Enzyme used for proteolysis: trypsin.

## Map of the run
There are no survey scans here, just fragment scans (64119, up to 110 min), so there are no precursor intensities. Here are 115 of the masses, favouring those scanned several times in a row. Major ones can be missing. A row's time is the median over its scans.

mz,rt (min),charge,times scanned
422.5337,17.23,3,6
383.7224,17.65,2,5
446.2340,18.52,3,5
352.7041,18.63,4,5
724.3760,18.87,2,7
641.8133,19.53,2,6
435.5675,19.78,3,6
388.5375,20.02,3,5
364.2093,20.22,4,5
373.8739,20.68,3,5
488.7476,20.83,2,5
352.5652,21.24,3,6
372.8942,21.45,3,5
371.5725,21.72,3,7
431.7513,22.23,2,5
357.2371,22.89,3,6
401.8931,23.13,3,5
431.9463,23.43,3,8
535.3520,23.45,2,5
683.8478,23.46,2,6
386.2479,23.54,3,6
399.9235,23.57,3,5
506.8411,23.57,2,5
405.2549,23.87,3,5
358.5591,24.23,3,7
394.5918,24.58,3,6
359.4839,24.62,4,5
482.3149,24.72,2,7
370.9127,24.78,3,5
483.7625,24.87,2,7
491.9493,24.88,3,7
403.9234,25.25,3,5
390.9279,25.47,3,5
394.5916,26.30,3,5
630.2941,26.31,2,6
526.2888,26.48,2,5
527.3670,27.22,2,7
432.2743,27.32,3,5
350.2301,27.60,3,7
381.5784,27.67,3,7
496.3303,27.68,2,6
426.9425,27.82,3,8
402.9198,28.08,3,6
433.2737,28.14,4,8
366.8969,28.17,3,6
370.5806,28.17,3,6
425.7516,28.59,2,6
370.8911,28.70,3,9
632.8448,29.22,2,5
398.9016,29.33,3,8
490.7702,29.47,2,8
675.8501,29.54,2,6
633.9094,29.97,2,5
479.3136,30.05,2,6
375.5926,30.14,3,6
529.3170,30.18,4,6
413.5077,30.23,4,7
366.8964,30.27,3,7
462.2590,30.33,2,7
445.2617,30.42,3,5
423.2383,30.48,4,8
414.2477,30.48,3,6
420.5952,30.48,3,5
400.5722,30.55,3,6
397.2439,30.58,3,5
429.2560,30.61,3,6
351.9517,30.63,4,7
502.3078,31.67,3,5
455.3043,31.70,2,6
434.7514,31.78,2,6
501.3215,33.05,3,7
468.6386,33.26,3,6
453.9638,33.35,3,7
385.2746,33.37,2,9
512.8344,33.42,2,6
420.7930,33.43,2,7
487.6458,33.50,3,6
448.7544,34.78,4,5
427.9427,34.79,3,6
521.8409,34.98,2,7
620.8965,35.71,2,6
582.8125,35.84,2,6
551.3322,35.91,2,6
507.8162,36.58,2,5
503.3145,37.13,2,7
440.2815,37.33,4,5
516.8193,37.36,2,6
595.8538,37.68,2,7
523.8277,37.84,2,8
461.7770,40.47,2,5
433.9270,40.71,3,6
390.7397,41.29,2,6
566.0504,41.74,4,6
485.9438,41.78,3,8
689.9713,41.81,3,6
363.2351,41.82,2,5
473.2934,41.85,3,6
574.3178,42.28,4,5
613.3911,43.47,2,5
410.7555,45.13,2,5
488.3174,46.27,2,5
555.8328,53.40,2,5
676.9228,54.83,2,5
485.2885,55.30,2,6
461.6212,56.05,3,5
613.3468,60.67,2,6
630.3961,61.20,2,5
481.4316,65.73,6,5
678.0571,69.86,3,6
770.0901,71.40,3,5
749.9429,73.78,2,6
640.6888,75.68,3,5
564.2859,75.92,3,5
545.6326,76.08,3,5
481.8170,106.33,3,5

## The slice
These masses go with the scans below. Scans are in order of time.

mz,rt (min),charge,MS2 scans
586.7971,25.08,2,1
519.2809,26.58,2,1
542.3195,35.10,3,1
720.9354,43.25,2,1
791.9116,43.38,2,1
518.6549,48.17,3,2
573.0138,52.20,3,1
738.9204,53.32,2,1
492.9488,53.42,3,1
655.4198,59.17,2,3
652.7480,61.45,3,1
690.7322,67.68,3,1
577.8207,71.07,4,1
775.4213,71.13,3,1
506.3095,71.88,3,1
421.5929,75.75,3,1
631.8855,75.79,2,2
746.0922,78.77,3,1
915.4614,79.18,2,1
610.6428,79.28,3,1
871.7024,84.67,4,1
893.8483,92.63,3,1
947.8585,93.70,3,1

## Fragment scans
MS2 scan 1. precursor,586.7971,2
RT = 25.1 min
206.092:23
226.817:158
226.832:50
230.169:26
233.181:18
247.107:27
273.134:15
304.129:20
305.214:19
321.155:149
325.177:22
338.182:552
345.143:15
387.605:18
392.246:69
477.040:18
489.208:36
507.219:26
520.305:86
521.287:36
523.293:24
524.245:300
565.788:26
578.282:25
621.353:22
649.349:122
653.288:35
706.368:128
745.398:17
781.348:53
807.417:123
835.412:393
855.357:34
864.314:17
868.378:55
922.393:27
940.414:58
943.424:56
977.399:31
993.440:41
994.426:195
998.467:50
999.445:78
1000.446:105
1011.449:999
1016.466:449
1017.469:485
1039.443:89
Proposed sequence: (tmtpro)-SQEGEYR
Reliability: 99%
Ions assigned:
338.182: y2
524.245: y4
653.288: y5
781.348: y6
392.246: b1
520.305: b2
649.349: b3
706.368: b4
835.412: b5
998.467: b6
321.155: y2-NH3
507.219: y4-NH3
621.353: a3
807.417: a5
578.282: p-NH3^2+
305.214: cleaved tag

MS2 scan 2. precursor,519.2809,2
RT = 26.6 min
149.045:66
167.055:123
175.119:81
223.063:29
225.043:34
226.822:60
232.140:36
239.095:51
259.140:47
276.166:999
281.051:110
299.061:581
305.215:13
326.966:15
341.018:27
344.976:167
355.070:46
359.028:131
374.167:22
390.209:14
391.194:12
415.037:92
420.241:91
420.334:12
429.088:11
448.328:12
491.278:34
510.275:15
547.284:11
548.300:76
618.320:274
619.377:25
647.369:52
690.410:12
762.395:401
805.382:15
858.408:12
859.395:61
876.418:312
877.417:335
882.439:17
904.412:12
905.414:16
Proposed sequence: (tmtpro)-DAGVDTR
Reliability: 99%
Ions assigned:
175.119: y1
276.166: y2
391.194: y3
547.284: y5
618.320: y6
420.241: b1
491.278: b2
548.300: b3
647.369: b4
762.395: b5
259.140: y2-NH3
374.167: y3-NH3
619.377: a4
510.275: p-H2O^2+
305.215: cleaved tag

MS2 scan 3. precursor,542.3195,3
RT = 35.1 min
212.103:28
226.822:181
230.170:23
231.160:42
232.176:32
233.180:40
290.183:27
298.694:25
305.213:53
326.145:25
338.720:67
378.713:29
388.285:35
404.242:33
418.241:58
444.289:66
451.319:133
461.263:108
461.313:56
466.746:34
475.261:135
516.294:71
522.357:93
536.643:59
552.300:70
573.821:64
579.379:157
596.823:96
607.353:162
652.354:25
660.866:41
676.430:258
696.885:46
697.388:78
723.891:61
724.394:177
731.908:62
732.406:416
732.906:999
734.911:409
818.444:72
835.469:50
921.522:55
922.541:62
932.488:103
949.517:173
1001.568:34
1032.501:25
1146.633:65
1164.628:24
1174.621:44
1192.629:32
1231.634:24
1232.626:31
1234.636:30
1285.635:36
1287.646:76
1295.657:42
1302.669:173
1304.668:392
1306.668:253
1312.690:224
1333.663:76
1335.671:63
Proposed sequence: (tmtpro)-RYPNNPGAK(tmtpro)
Reliability: 99%
Ions assigned:
451.319: y1
522.357: y2
579.379: y3
676.430: y4
338.720: y4^2+
1001.568: y7
1164.628: y8
461.313: b1
231.160: b1^2+
835.469: b4
418.241: b4^2+
949.517: b5
475.261: b5^2+
552.300: b7^2+
1174.621: b8
607.353: b2-NH3
818.444: b4-NH3
932.488: b5-NH3
466.746: b5-NH3^2+
921.522: a5
1146.633: a8
536.643: p-NH3^3+
326.145: int. PNN
305.213: cleaved tag

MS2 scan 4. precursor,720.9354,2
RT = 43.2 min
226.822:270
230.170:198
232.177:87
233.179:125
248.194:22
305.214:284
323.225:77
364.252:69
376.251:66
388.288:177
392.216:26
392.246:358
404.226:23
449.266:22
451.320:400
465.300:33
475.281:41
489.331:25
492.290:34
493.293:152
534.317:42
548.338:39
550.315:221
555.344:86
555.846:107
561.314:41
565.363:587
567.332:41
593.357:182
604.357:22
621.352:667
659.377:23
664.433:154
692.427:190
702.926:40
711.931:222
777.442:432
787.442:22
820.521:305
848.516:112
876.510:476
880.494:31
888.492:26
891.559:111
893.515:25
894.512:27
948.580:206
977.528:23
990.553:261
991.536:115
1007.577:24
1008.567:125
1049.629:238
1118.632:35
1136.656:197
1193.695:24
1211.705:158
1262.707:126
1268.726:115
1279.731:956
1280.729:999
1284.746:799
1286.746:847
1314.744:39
Proposed sequence: (tmtpro)-STGAVGVNK(tmtpro)
Reliability: 99%
Ions assigned:
451.320: y1
565.363: y2
664.433: y3
820.521: y5
891.559: y6
948.580: y7
1049.629: y8
392.246: b1
493.293: b2
550.315: b3
621.352: b4
777.442: b6
876.510: b7
990.553: b8
548.338: y2-NH3
475.281: b2-H2O
364.252: a1
465.300: a2
593.357: a4
848.516: a7
711.931: p-H2O^2+
305.214: cleaved tag

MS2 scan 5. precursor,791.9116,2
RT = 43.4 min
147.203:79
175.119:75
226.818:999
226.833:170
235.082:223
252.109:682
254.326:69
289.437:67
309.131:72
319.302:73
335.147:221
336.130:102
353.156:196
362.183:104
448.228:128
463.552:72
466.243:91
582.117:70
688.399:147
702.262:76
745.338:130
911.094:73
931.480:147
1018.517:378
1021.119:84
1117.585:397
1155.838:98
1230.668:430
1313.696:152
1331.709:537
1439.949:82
Proposed sequence: NHTIVSNESAEIIR
Reliability: 99%
Ions assigned:
175.119: y1
688.399: y6
931.480: y8
1018.517: y9
1117.585: y10
1230.668: y11
1331.709: y12
252.109: b2
353.156: b3
466.243: b4
1313.696: y12-H2O
235.082: b2-NH3
335.147: b3-H2O
336.130: b3-NH3
448.228: b4-H2O

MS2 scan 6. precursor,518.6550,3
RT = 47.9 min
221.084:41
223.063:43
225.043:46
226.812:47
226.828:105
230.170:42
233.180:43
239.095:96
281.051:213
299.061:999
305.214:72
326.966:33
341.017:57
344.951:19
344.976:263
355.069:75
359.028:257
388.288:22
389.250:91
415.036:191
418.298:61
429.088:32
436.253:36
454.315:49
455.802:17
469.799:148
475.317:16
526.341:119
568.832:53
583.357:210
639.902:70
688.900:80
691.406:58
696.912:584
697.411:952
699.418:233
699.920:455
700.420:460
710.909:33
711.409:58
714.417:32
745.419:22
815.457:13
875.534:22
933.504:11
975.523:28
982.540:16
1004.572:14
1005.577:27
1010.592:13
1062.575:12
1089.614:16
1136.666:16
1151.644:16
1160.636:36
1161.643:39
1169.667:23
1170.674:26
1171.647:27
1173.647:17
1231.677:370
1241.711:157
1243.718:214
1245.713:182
Proposed sequence: (tmtpro)-LGK(tmtpro)EEITR
Reliability: 90%
Ions assigned:
389.250: y3
1136.666: y7
568.832: y7^2+
418.298: b1
475.317: b2
454.315: b3^2+
583.357: b5^2+
639.902: b6^2+
305.214: cleaved tag

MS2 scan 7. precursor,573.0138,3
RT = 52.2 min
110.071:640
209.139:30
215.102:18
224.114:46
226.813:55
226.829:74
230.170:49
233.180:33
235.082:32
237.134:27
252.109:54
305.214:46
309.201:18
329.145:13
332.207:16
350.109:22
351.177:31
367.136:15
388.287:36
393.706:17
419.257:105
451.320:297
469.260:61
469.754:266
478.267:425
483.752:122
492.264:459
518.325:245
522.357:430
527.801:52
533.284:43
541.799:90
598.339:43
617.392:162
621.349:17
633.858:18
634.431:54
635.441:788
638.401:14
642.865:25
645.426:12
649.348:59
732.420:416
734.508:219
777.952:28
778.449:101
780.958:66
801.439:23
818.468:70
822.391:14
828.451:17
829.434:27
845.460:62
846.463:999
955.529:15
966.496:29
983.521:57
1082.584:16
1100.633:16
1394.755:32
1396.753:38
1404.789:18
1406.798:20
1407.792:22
Proposed sequence: (tmtpro)-NVVDNHVLAK(tmtpro)
Reliability: 99%
Ions assigned:
451.320: y1
522.357: y2
635.441: y3
734.508: y4
1100.633: y7
419.257: b1
518.325: b2
617.392: b3
732.420: b4
846.463: b5
983.521: b6
492.264: b6^2+
1082.584: b7
541.799: b7^2+
598.339: b8^2+
633.858: b9^2+
828.451: b5-H2O
829.434: b5-NH3
966.496: b6-NH3
483.752: b6-NH3^2+
533.284: b7-NH3^2+
818.468: a5
955.529: a6
209.139: int. HV-CO
215.102: int. VD
224.114: int. NH-CO
237.134: int. HV
252.109: int. NH
329.145: int. VDN
351.177: int. NHV
367.136: int. DNH
110.071: H immonium
305.214: cleaved tag

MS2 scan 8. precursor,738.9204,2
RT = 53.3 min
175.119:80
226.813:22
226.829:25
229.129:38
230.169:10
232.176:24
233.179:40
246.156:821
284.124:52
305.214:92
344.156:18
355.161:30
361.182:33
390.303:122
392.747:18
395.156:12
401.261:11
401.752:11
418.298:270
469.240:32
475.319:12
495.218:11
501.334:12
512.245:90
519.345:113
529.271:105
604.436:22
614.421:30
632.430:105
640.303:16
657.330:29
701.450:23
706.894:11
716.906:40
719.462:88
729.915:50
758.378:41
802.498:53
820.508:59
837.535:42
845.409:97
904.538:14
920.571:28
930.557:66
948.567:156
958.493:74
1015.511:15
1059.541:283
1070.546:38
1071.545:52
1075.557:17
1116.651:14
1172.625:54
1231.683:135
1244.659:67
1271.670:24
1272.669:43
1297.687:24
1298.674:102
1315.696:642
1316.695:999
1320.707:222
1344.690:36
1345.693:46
Proposed sequence: (tmtpro)-ITLSTQPADAR
Reliability: 99%
Ions assigned:
175.119: y1
246.156: y2
361.182: y3
529.271: y5
657.330: y6
758.378: y7
845.409: y8
958.493: y9
1059.541: y10
418.298: b1
519.345: b2
632.430: b3
719.462: b4
820.508: b5
948.567: b6
1116.651: b8
1231.683: b9
229.129: y2-NH3
344.156: y3-NH3
512.245: y5-NH3
640.303: y6-NH3
501.334: b2-H2O
614.421: b3-H2O
701.450: b4-H2O
802.498: b5-H2O
930.557: b6-H2O
390.303: a1
604.436: a3
920.571: a6
729.915: p-H2O^2+
284.124: int. PAD
355.161: int. PADA
305.214: cleaved tag

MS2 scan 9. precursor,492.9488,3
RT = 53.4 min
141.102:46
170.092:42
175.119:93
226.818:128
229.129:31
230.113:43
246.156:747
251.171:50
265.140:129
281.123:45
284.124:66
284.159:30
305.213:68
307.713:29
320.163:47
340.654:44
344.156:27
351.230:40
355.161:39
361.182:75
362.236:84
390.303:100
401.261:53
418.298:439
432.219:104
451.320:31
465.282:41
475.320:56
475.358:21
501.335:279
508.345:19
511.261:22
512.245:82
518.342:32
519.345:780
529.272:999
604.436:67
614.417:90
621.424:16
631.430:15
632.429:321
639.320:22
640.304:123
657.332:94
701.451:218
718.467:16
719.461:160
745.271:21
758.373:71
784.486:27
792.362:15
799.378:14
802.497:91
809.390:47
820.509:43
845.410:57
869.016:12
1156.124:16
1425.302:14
Same neutral mass as scan 8, in a different charge state and at about the same time. The peaks in common include scan 8's b5, y1, y2, y3, y5, y6, y7 and y8.
Proposed sequence: (tmtpro)-ITLSTQPADAR
Reliability: 99%
Ions assigned:
175.119: y1
246.156: y2
361.182: y3
432.219: y4
529.272: y5
265.140: y5^2+
657.332: y6
758.373: y7
845.410: y8
418.298: b1
519.345: b2
632.429: b3
719.461: b4
820.509: b5
229.129: y2-NH3
344.156: y3-NH3
511.261: y5-H2O
512.245: y5-NH3
639.320: y6-H2O
640.304: y6-NH3
320.163: y6-H2O^2+
501.335: b2-H2O
614.417: b3-H2O
701.451: b4-H2O
802.497: b5-H2O
390.303: a1
604.436: a3
230.113: int. TQ
284.124: int. PAD
355.161: int. PADA
305.213: cleaved tag

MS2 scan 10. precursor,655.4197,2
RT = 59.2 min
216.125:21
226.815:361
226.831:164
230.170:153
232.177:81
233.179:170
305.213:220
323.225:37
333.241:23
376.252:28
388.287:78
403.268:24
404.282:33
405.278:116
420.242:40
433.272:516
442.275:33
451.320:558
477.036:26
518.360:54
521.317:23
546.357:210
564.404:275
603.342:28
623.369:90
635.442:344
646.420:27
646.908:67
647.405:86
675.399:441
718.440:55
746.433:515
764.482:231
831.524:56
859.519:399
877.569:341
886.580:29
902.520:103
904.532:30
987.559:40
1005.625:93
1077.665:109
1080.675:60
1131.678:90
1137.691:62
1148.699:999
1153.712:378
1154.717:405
Proposed sequence: (tmtpro)-AAVEALK(tmtpro)
Reliability: 60%
Ions assigned:
451.320: y1
564.404: y2
635.442: y3
764.482: y4
376.252: b1
546.357: b3
675.399: b4
746.433: b5
859.519: b6
518.360: a3
647.405: a4
718.440: a5
831.524: a6
646.420: p-H2O^2+
646.908: p-NH3^2+
305.213: cleaved tag

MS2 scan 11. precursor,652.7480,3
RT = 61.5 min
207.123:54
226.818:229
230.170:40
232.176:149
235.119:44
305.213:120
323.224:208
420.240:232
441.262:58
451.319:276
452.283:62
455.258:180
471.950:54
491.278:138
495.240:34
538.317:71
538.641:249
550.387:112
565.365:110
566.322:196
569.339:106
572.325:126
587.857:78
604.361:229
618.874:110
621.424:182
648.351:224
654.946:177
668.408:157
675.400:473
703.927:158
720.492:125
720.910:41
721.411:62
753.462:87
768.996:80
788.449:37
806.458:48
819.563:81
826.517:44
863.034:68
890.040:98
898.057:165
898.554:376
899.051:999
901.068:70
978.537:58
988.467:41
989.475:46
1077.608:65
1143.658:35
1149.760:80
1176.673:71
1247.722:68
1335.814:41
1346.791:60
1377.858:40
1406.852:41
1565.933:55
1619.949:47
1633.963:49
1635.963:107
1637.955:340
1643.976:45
Proposed sequence: (tmtpro)-DLDGK(tmtpro)VVAVK(tmtpro)
Reliability: 99%
Ions assigned:
451.319: y1
550.387: y2
621.424: y3
720.492: y4
819.563: y5
654.946: y7^2+
768.996: y9^2+
420.240: b1
648.351: b3
569.339: b5^2+
618.874: b6^2+
1335.814: b7
668.408: b7^2+
1406.852: b8
703.927: b8^2+
753.462: b9^2+
305.213: cleaved tag

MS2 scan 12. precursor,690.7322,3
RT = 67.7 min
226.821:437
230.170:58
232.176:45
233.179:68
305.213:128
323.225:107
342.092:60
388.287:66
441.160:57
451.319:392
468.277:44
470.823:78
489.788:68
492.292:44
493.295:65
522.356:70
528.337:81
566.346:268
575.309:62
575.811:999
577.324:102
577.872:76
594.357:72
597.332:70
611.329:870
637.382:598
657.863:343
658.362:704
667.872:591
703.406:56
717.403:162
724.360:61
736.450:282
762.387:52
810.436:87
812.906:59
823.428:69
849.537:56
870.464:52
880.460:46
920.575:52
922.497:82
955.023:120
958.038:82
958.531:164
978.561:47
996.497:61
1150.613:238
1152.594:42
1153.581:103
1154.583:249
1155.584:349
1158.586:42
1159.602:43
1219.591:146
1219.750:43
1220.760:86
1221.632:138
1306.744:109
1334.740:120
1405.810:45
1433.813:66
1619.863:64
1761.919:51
Proposed sequence: (tmtpro)-RAIFGEGDALVADK(tmtpro)
Reliability: 99%
Ions assigned:
451.319: y1
566.346: y2
637.382: y3
736.450: y4
920.575: y6
323.225: b3^2+
978.561: b6
489.788: b6^2+
1150.613: b8
575.811: b8^2+
611.329: b9^2+
1334.740: b10
667.872: b10^2+
1433.813: b11
717.403: b11^2+
1619.863: b13
810.436: b13^2+
1306.744: a10
1405.810: a11
305.213: cleaved tag

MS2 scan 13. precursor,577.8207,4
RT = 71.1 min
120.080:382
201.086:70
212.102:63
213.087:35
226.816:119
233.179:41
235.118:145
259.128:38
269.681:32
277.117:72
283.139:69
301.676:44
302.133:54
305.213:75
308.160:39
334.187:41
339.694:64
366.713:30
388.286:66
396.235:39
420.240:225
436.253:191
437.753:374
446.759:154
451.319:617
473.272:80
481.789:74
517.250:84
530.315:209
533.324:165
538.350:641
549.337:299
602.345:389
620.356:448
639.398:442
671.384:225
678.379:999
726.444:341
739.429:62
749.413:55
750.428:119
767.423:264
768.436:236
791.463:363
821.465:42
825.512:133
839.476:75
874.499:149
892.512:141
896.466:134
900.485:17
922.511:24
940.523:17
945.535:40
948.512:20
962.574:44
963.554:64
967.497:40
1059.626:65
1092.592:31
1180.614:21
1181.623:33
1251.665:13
Proposed sequence: (tmtpro)-DISFEAPNAPHVFQK(tmtpro)
Reliability: 99%
Ions assigned:
451.319: y1
726.444: y3
825.512: y4
962.574: y5
481.789: y5^2+
1059.626: y6
530.315: y6^2+
671.384: y9^2+
420.240: b1
533.324: b2
620.356: b3
767.423: b4
896.466: b5
967.497: b6
473.272: y5-NH3^2+
602.345: b3-H2O
749.413: b4-H2O
739.429: a4
201.086: int. EA
212.102: int. PN
235.118: int. PH
277.117: int. FE
283.139: int. APN
334.187: int. PHV
517.250: int. PNAPH
120.080: F immonium
305.213: cleaved tag

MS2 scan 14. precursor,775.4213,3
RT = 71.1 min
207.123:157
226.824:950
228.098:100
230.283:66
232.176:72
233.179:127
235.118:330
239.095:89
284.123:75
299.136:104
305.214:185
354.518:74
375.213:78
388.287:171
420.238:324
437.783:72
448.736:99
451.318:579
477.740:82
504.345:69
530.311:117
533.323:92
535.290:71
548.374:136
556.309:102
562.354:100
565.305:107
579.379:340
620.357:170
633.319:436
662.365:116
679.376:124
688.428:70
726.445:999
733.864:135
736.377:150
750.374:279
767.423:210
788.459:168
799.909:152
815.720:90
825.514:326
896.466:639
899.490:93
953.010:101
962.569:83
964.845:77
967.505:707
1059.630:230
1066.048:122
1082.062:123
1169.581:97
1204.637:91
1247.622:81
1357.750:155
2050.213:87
Compared with scan 13, this peptide measures about 15.99 Da heavier. Recurring here: that scan's b5, b6, y1, y3, y4, y5, y6 and y6^2+. Shifted by that mass, divided by the ion's charge: that scan's y9^2+ to 679.376.
Proposed sequence: (tmtpro)-DISFEAP(ox)NAPHVFQK(tmtpro)
Reliability: 70%
Ions assigned:
451.318: y1
579.379: y2
726.445: y3
825.514: y4
962.569: y5
1059.630: y6
530.311: y6^2+
1357.750: y9
679.376: y9^2+
953.010: y14^2+
420.238: b1
533.323: b2
620.357: b3
767.423: b4
896.466: b5
967.505: b6
750.374: b11^2+
799.909: b12^2+
562.354: y2-NH3
1247.622: b9-H2O
207.123: int. PH-CO
228.098: int. P(ox)N
235.118: int. PH
299.136: int. AP(ox)N
305.214: cleaved tag

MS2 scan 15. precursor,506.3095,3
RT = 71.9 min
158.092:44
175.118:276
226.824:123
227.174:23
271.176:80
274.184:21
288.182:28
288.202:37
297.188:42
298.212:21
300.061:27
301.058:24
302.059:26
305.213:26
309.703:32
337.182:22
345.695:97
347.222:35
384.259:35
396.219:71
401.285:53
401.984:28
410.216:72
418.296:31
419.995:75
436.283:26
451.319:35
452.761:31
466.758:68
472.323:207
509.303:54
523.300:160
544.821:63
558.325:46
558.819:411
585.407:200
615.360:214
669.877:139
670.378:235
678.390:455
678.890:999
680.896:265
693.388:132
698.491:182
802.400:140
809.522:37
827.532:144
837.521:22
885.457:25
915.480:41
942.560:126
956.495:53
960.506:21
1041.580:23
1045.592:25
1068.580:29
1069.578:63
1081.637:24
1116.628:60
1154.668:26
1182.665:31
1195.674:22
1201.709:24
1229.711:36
Proposed sequence: (tmtpro)-NRDELLALIR
Reliability: 99%
Ions assigned:
175.118: y1
288.202: y2
401.285: y3
472.323: y4
585.407: y5
698.491: y6
827.532: y7
942.560: y8
288.182: b2^2+
345.695: b3^2+
410.216: b4^2+
466.758: b5^2+
1045.592: b6
523.300: b6^2+
1116.628: b7
558.819: b7^2+
1229.711: b8
615.360: b8^2+
158.092: y1-NH3
271.176: y2-NH3
384.259: y3-NH3
809.522: y7-H2O
1081.637: y9-NH3
558.325: b2-NH3
337.182: b3-NH3^2+
802.400: b4-NH3
915.480: b5-NH3
227.174: int. LL
298.212: int. LLA
305.213: cleaved tag

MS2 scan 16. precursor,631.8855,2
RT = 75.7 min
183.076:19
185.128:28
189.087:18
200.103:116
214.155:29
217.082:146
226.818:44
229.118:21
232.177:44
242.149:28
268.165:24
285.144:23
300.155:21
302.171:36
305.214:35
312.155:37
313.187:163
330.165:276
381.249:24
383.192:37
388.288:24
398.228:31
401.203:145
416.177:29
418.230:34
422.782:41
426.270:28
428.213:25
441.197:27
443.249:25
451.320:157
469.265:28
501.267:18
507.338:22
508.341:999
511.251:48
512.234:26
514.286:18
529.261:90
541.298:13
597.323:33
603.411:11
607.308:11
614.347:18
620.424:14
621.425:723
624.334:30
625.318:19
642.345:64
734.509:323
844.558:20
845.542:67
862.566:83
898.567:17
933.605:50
Proposed sequence: TDIAQLLGK(tmtpro)
Reliability: 99%
Ions assigned:
451.320: y1
508.341: y2
621.425: y3
734.509: y4
862.566: y5
933.605: y6
217.082: b2
330.165: b3
401.203: b4
529.261: b5
642.345: b6
603.411: y3-H2O
845.542: y5-NH3
312.155: b3-H2O
383.192: b4-H2O
511.251: b5-H2O
512.234: b5-NH3
624.334: b6-H2O
625.318: b6-NH3
189.087: a2
302.171: a3
501.267: a5
614.347: a6
185.128: int. IA
200.103: int. AQ
214.155: int. QL-CO
229.118: int. DI
242.149: int. QL
300.155: int. DIA
313.187: int. IAQ
426.270: int. IAQL
428.213: int. DIAQ
305.214: cleaved tag

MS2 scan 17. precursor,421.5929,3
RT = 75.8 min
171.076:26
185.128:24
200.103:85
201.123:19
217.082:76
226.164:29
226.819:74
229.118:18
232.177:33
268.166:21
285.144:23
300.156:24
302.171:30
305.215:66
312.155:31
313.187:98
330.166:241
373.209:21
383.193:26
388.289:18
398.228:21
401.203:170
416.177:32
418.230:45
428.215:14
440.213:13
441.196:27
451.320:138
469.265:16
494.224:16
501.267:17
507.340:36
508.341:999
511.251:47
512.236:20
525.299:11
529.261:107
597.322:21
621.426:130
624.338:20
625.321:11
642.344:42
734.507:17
The same neutral mass as scan 16, in a different charge state and at about the same time. Shared peaks include scan 16's b3, b4, b5, b6, y1, y2, y3 and y4.
Proposed sequence: TDIAQLLGK(tmtpro)
Reliability: 99%
Ions assigned:
451.320: y1
226.164: y1^2+
508.341: y2
621.426: y3
734.507: y4
217.082: b2
330.166: b3
401.203: b4
529.261: b5
642.344: b6
312.155: b3-H2O
383.193: b4-H2O
511.251: b5-H2O
512.236: b5-NH3
624.338: b6-H2O
625.321: b6-NH3
302.171: a3
373.209: a4
501.267: a5
185.128: int. IA
200.103: int. AQ
201.123: int. DI-CO
229.118: int. DI
300.156: int. DIA
313.187: int. IAQ
428.215: int. DIAQ
305.215: cleaved tag

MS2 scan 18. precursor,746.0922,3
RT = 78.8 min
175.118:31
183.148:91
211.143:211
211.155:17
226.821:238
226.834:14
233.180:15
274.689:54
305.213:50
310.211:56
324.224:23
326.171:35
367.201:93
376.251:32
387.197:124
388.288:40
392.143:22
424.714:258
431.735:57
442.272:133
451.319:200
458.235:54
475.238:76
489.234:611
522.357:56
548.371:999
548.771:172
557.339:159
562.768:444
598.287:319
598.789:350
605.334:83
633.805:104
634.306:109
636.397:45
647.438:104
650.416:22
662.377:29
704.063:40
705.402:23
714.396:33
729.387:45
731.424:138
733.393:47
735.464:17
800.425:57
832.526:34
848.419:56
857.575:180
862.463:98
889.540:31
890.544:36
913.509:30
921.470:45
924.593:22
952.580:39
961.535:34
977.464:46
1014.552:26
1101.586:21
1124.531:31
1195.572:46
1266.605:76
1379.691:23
Proposed sequence: (tmtpro)-HYQDEFAAIPLVPK(tmtpro)
Reliability: 99%
Ions assigned:
451.319: y1
548.371: y2
274.689: y2^2+
647.438: y3
324.224: y3^2+
857.575: y5
442.272: b1
605.334: b2
733.393: b3
367.201: b3^2+
848.419: b4
424.714: b4^2+
977.464: b5
489.234: b5^2+
1124.531: b6
562.768: b6^2+
1195.572: b7
598.287: b7^2+
1266.605: b8
633.805: b8^2+
1379.691: b9
705.402: a3
183.148: int. IP-CO
211.143: int. IP
310.211: int. PLV
392.143: int. DEF
305.213: cleaved tag
598.789: b7^2+ iso1
634.306: b8^2+ iso1

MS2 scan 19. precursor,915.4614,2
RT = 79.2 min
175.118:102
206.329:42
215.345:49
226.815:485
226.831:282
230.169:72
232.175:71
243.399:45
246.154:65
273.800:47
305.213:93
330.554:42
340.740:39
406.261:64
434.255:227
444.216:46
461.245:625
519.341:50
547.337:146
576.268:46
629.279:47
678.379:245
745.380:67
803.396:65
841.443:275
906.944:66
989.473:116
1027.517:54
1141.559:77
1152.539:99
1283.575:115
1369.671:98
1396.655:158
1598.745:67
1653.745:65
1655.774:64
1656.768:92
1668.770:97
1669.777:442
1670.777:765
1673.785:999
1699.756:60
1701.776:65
Proposed sequence: (tmtpro)-ELMYWNLDNTAR
Reliability: 99%
Ions assigned:
175.118: y1
246.154: y2
461.245: y4
576.268: y5
803.396: y7
989.473: y8
1152.539: y9
1283.575: y10
1396.655: y11
434.255: b1
547.337: b2
678.379: b3
841.443: b4
1027.517: b5
1141.559: b6
1369.671: b8
1655.774: b11
444.216: y4-NH3
406.261: a1
519.341: a2
906.944: p-NH3^2+
305.213: cleaved tag
1656.768: b11 iso1

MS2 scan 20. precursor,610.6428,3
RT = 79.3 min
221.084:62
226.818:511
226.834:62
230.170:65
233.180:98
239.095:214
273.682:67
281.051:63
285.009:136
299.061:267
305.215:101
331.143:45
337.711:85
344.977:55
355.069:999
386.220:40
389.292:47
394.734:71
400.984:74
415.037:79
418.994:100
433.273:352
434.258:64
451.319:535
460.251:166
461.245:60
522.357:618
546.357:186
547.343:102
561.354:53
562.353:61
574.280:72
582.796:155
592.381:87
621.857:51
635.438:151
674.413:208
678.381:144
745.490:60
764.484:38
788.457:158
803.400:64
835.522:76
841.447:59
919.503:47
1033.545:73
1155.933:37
The same neutral mass as scan 19, in a different charge state and at about the same time. Recurring here: scan 19's b1, b2, b3, b4, y4 and y7.
Proposed sequence: (tmtpro)-ELMYWNLDNTAR
Reliability: 90%
Ions assigned:
461.245: y4
803.400: y7
434.258: b1
547.343: b2
678.381: b3
841.447: b4
305.215: cleaved tag
Likely co-fragmented peptide: (tmtpro)-QLQNMNMAQLQAEIAK(tmtpro) [z=4] - y1 451.319, y2 522.357, b2 546.357, y3 635.438, b3 674.413, y4 764.484, b4 788.457, y5 835.522, b5 919.503, b6 1033.545

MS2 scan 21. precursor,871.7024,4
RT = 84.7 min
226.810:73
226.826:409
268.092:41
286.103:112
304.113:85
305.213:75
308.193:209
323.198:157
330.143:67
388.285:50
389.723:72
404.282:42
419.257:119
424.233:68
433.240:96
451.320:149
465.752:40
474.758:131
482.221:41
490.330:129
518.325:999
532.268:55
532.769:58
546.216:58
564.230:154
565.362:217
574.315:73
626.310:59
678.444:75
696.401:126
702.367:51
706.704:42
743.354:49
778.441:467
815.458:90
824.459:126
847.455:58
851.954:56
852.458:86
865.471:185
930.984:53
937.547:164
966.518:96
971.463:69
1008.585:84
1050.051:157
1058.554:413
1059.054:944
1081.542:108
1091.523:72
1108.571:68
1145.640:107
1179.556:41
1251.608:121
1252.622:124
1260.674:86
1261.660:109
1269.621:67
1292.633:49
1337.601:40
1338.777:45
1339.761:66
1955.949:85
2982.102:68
Proposed sequence: (tmtpro)-NVPYSTDSTVPSASASELIDHALQMNK(tmtpro)
Reliability: 99%
Ions assigned:
451.320: y1
565.362: y2
696.401: y3
824.459: y4
937.547: y5
1008.585: y6
1145.640: y7
1260.674: y8
851.954: y12^2+
930.984: y14^2+
1058.554: y17^2+
419.257: b1
518.325: b2
778.441: b4
865.471: b5
966.518: b6
1081.542: b7
1269.621: b9
1050.051: y17-NH3^2+
847.455: b5-H2O
1251.608: b9-H2O
490.330: a2
286.103: int. STD-H2O
304.113: int. STD
564.230: int. PYSTD
305.213: cleaved tag
852.458: y12^2+ iso1
1059.054: y17^2+ iso1
1252.622: b9-H2O iso1

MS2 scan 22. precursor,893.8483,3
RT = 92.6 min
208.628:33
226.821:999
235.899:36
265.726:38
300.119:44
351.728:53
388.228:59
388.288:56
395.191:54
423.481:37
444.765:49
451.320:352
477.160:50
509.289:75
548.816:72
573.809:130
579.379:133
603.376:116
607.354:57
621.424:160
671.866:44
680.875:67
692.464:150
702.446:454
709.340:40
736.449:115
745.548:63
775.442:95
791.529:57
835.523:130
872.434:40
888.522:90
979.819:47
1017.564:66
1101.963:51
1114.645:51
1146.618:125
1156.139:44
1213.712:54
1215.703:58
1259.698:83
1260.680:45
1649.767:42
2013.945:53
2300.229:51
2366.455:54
Proposed sequence: (tmtpro)-GQLVPDSIVIGM(ox)VEEVLQK(tmtpro) via the M+1 peak
Reliability: 90%
Ions assigned:
451.320: y1
579.379: y2
692.464: y3
791.529: y4
603.376: b3
702.446: b4
1114.645: b8
1213.712: b9
300.119: int. PDS

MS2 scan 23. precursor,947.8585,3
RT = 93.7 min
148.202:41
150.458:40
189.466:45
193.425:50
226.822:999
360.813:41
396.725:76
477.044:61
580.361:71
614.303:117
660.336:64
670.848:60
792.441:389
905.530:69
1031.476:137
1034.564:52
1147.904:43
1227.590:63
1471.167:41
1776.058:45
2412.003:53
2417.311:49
Proposed sequence: IASGAM(ox)LGADQPVILQLLEIPDEK(tmtpro)
Reliability: 90%
Ions assigned:
580.361: y2
792.441: y4
396.725: y4^2+
905.530: y5
1034.564: y6
660.336: b7
1031.476: b11
1227.590: b13

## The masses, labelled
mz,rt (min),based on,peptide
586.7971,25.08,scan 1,(tmtpro)-SQEGEYR
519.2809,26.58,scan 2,(tmtpro)-DAGVDTR
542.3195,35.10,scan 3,(tmtpro)-RYPNNPGAK(tmtpro)
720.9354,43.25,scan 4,(tmtpro)-STGAVGVNK(tmtpro)
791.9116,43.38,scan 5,NHTIVSNESAEIIR
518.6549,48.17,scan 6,(tmtpro)-LGK(tmtpro)EEITR
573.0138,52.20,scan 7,(tmtpro)-NVVDNHVLAK(tmtpro)
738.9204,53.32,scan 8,(tmtpro)-ITLSTQPADAR
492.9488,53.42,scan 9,(tmtpro)-ITLSTQPADAR
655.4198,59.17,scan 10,(tmtpro)-AAVEALK(tmtpro) (uncertain)
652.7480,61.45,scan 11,(tmtpro)-DLDGK(tmtpro)VVAVK(tmtpro)
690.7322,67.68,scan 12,(tmtpro)-RAIFGEGDALVADK(tmtpro)
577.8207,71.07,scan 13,(tmtpro)-DISFEAPNAPHVFQK(tmtpro)
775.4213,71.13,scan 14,(tmtpro)-DISFEAP(ox)NAPHVFQK(tmtpro) (uncertain)
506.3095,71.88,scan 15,(tmtpro)-NRDELLALIR
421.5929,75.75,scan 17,TDIAQLLGK(tmtpro)
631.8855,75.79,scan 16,TDIAQLLGK(tmtpro)
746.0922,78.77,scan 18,(tmtpro)-HYQDEFAAIPLVPK(tmtpro)
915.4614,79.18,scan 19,(tmtpro)-ELMYWNLDNTAR
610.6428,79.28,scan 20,(tmtpro)-ELMYWNLDNTAR
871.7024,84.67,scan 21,(tmtpro)-NVPYSTDSTVPSASASELIDHALQMNK(tmtpro)
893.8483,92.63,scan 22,(tmtpro)-GQLVPDSIVIGM(ox)VEEVLQK(tmtpro) via the M+1 peak
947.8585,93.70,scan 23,IASGAM(ox)LGADQPVILQLLEIPDEK(tmtpro)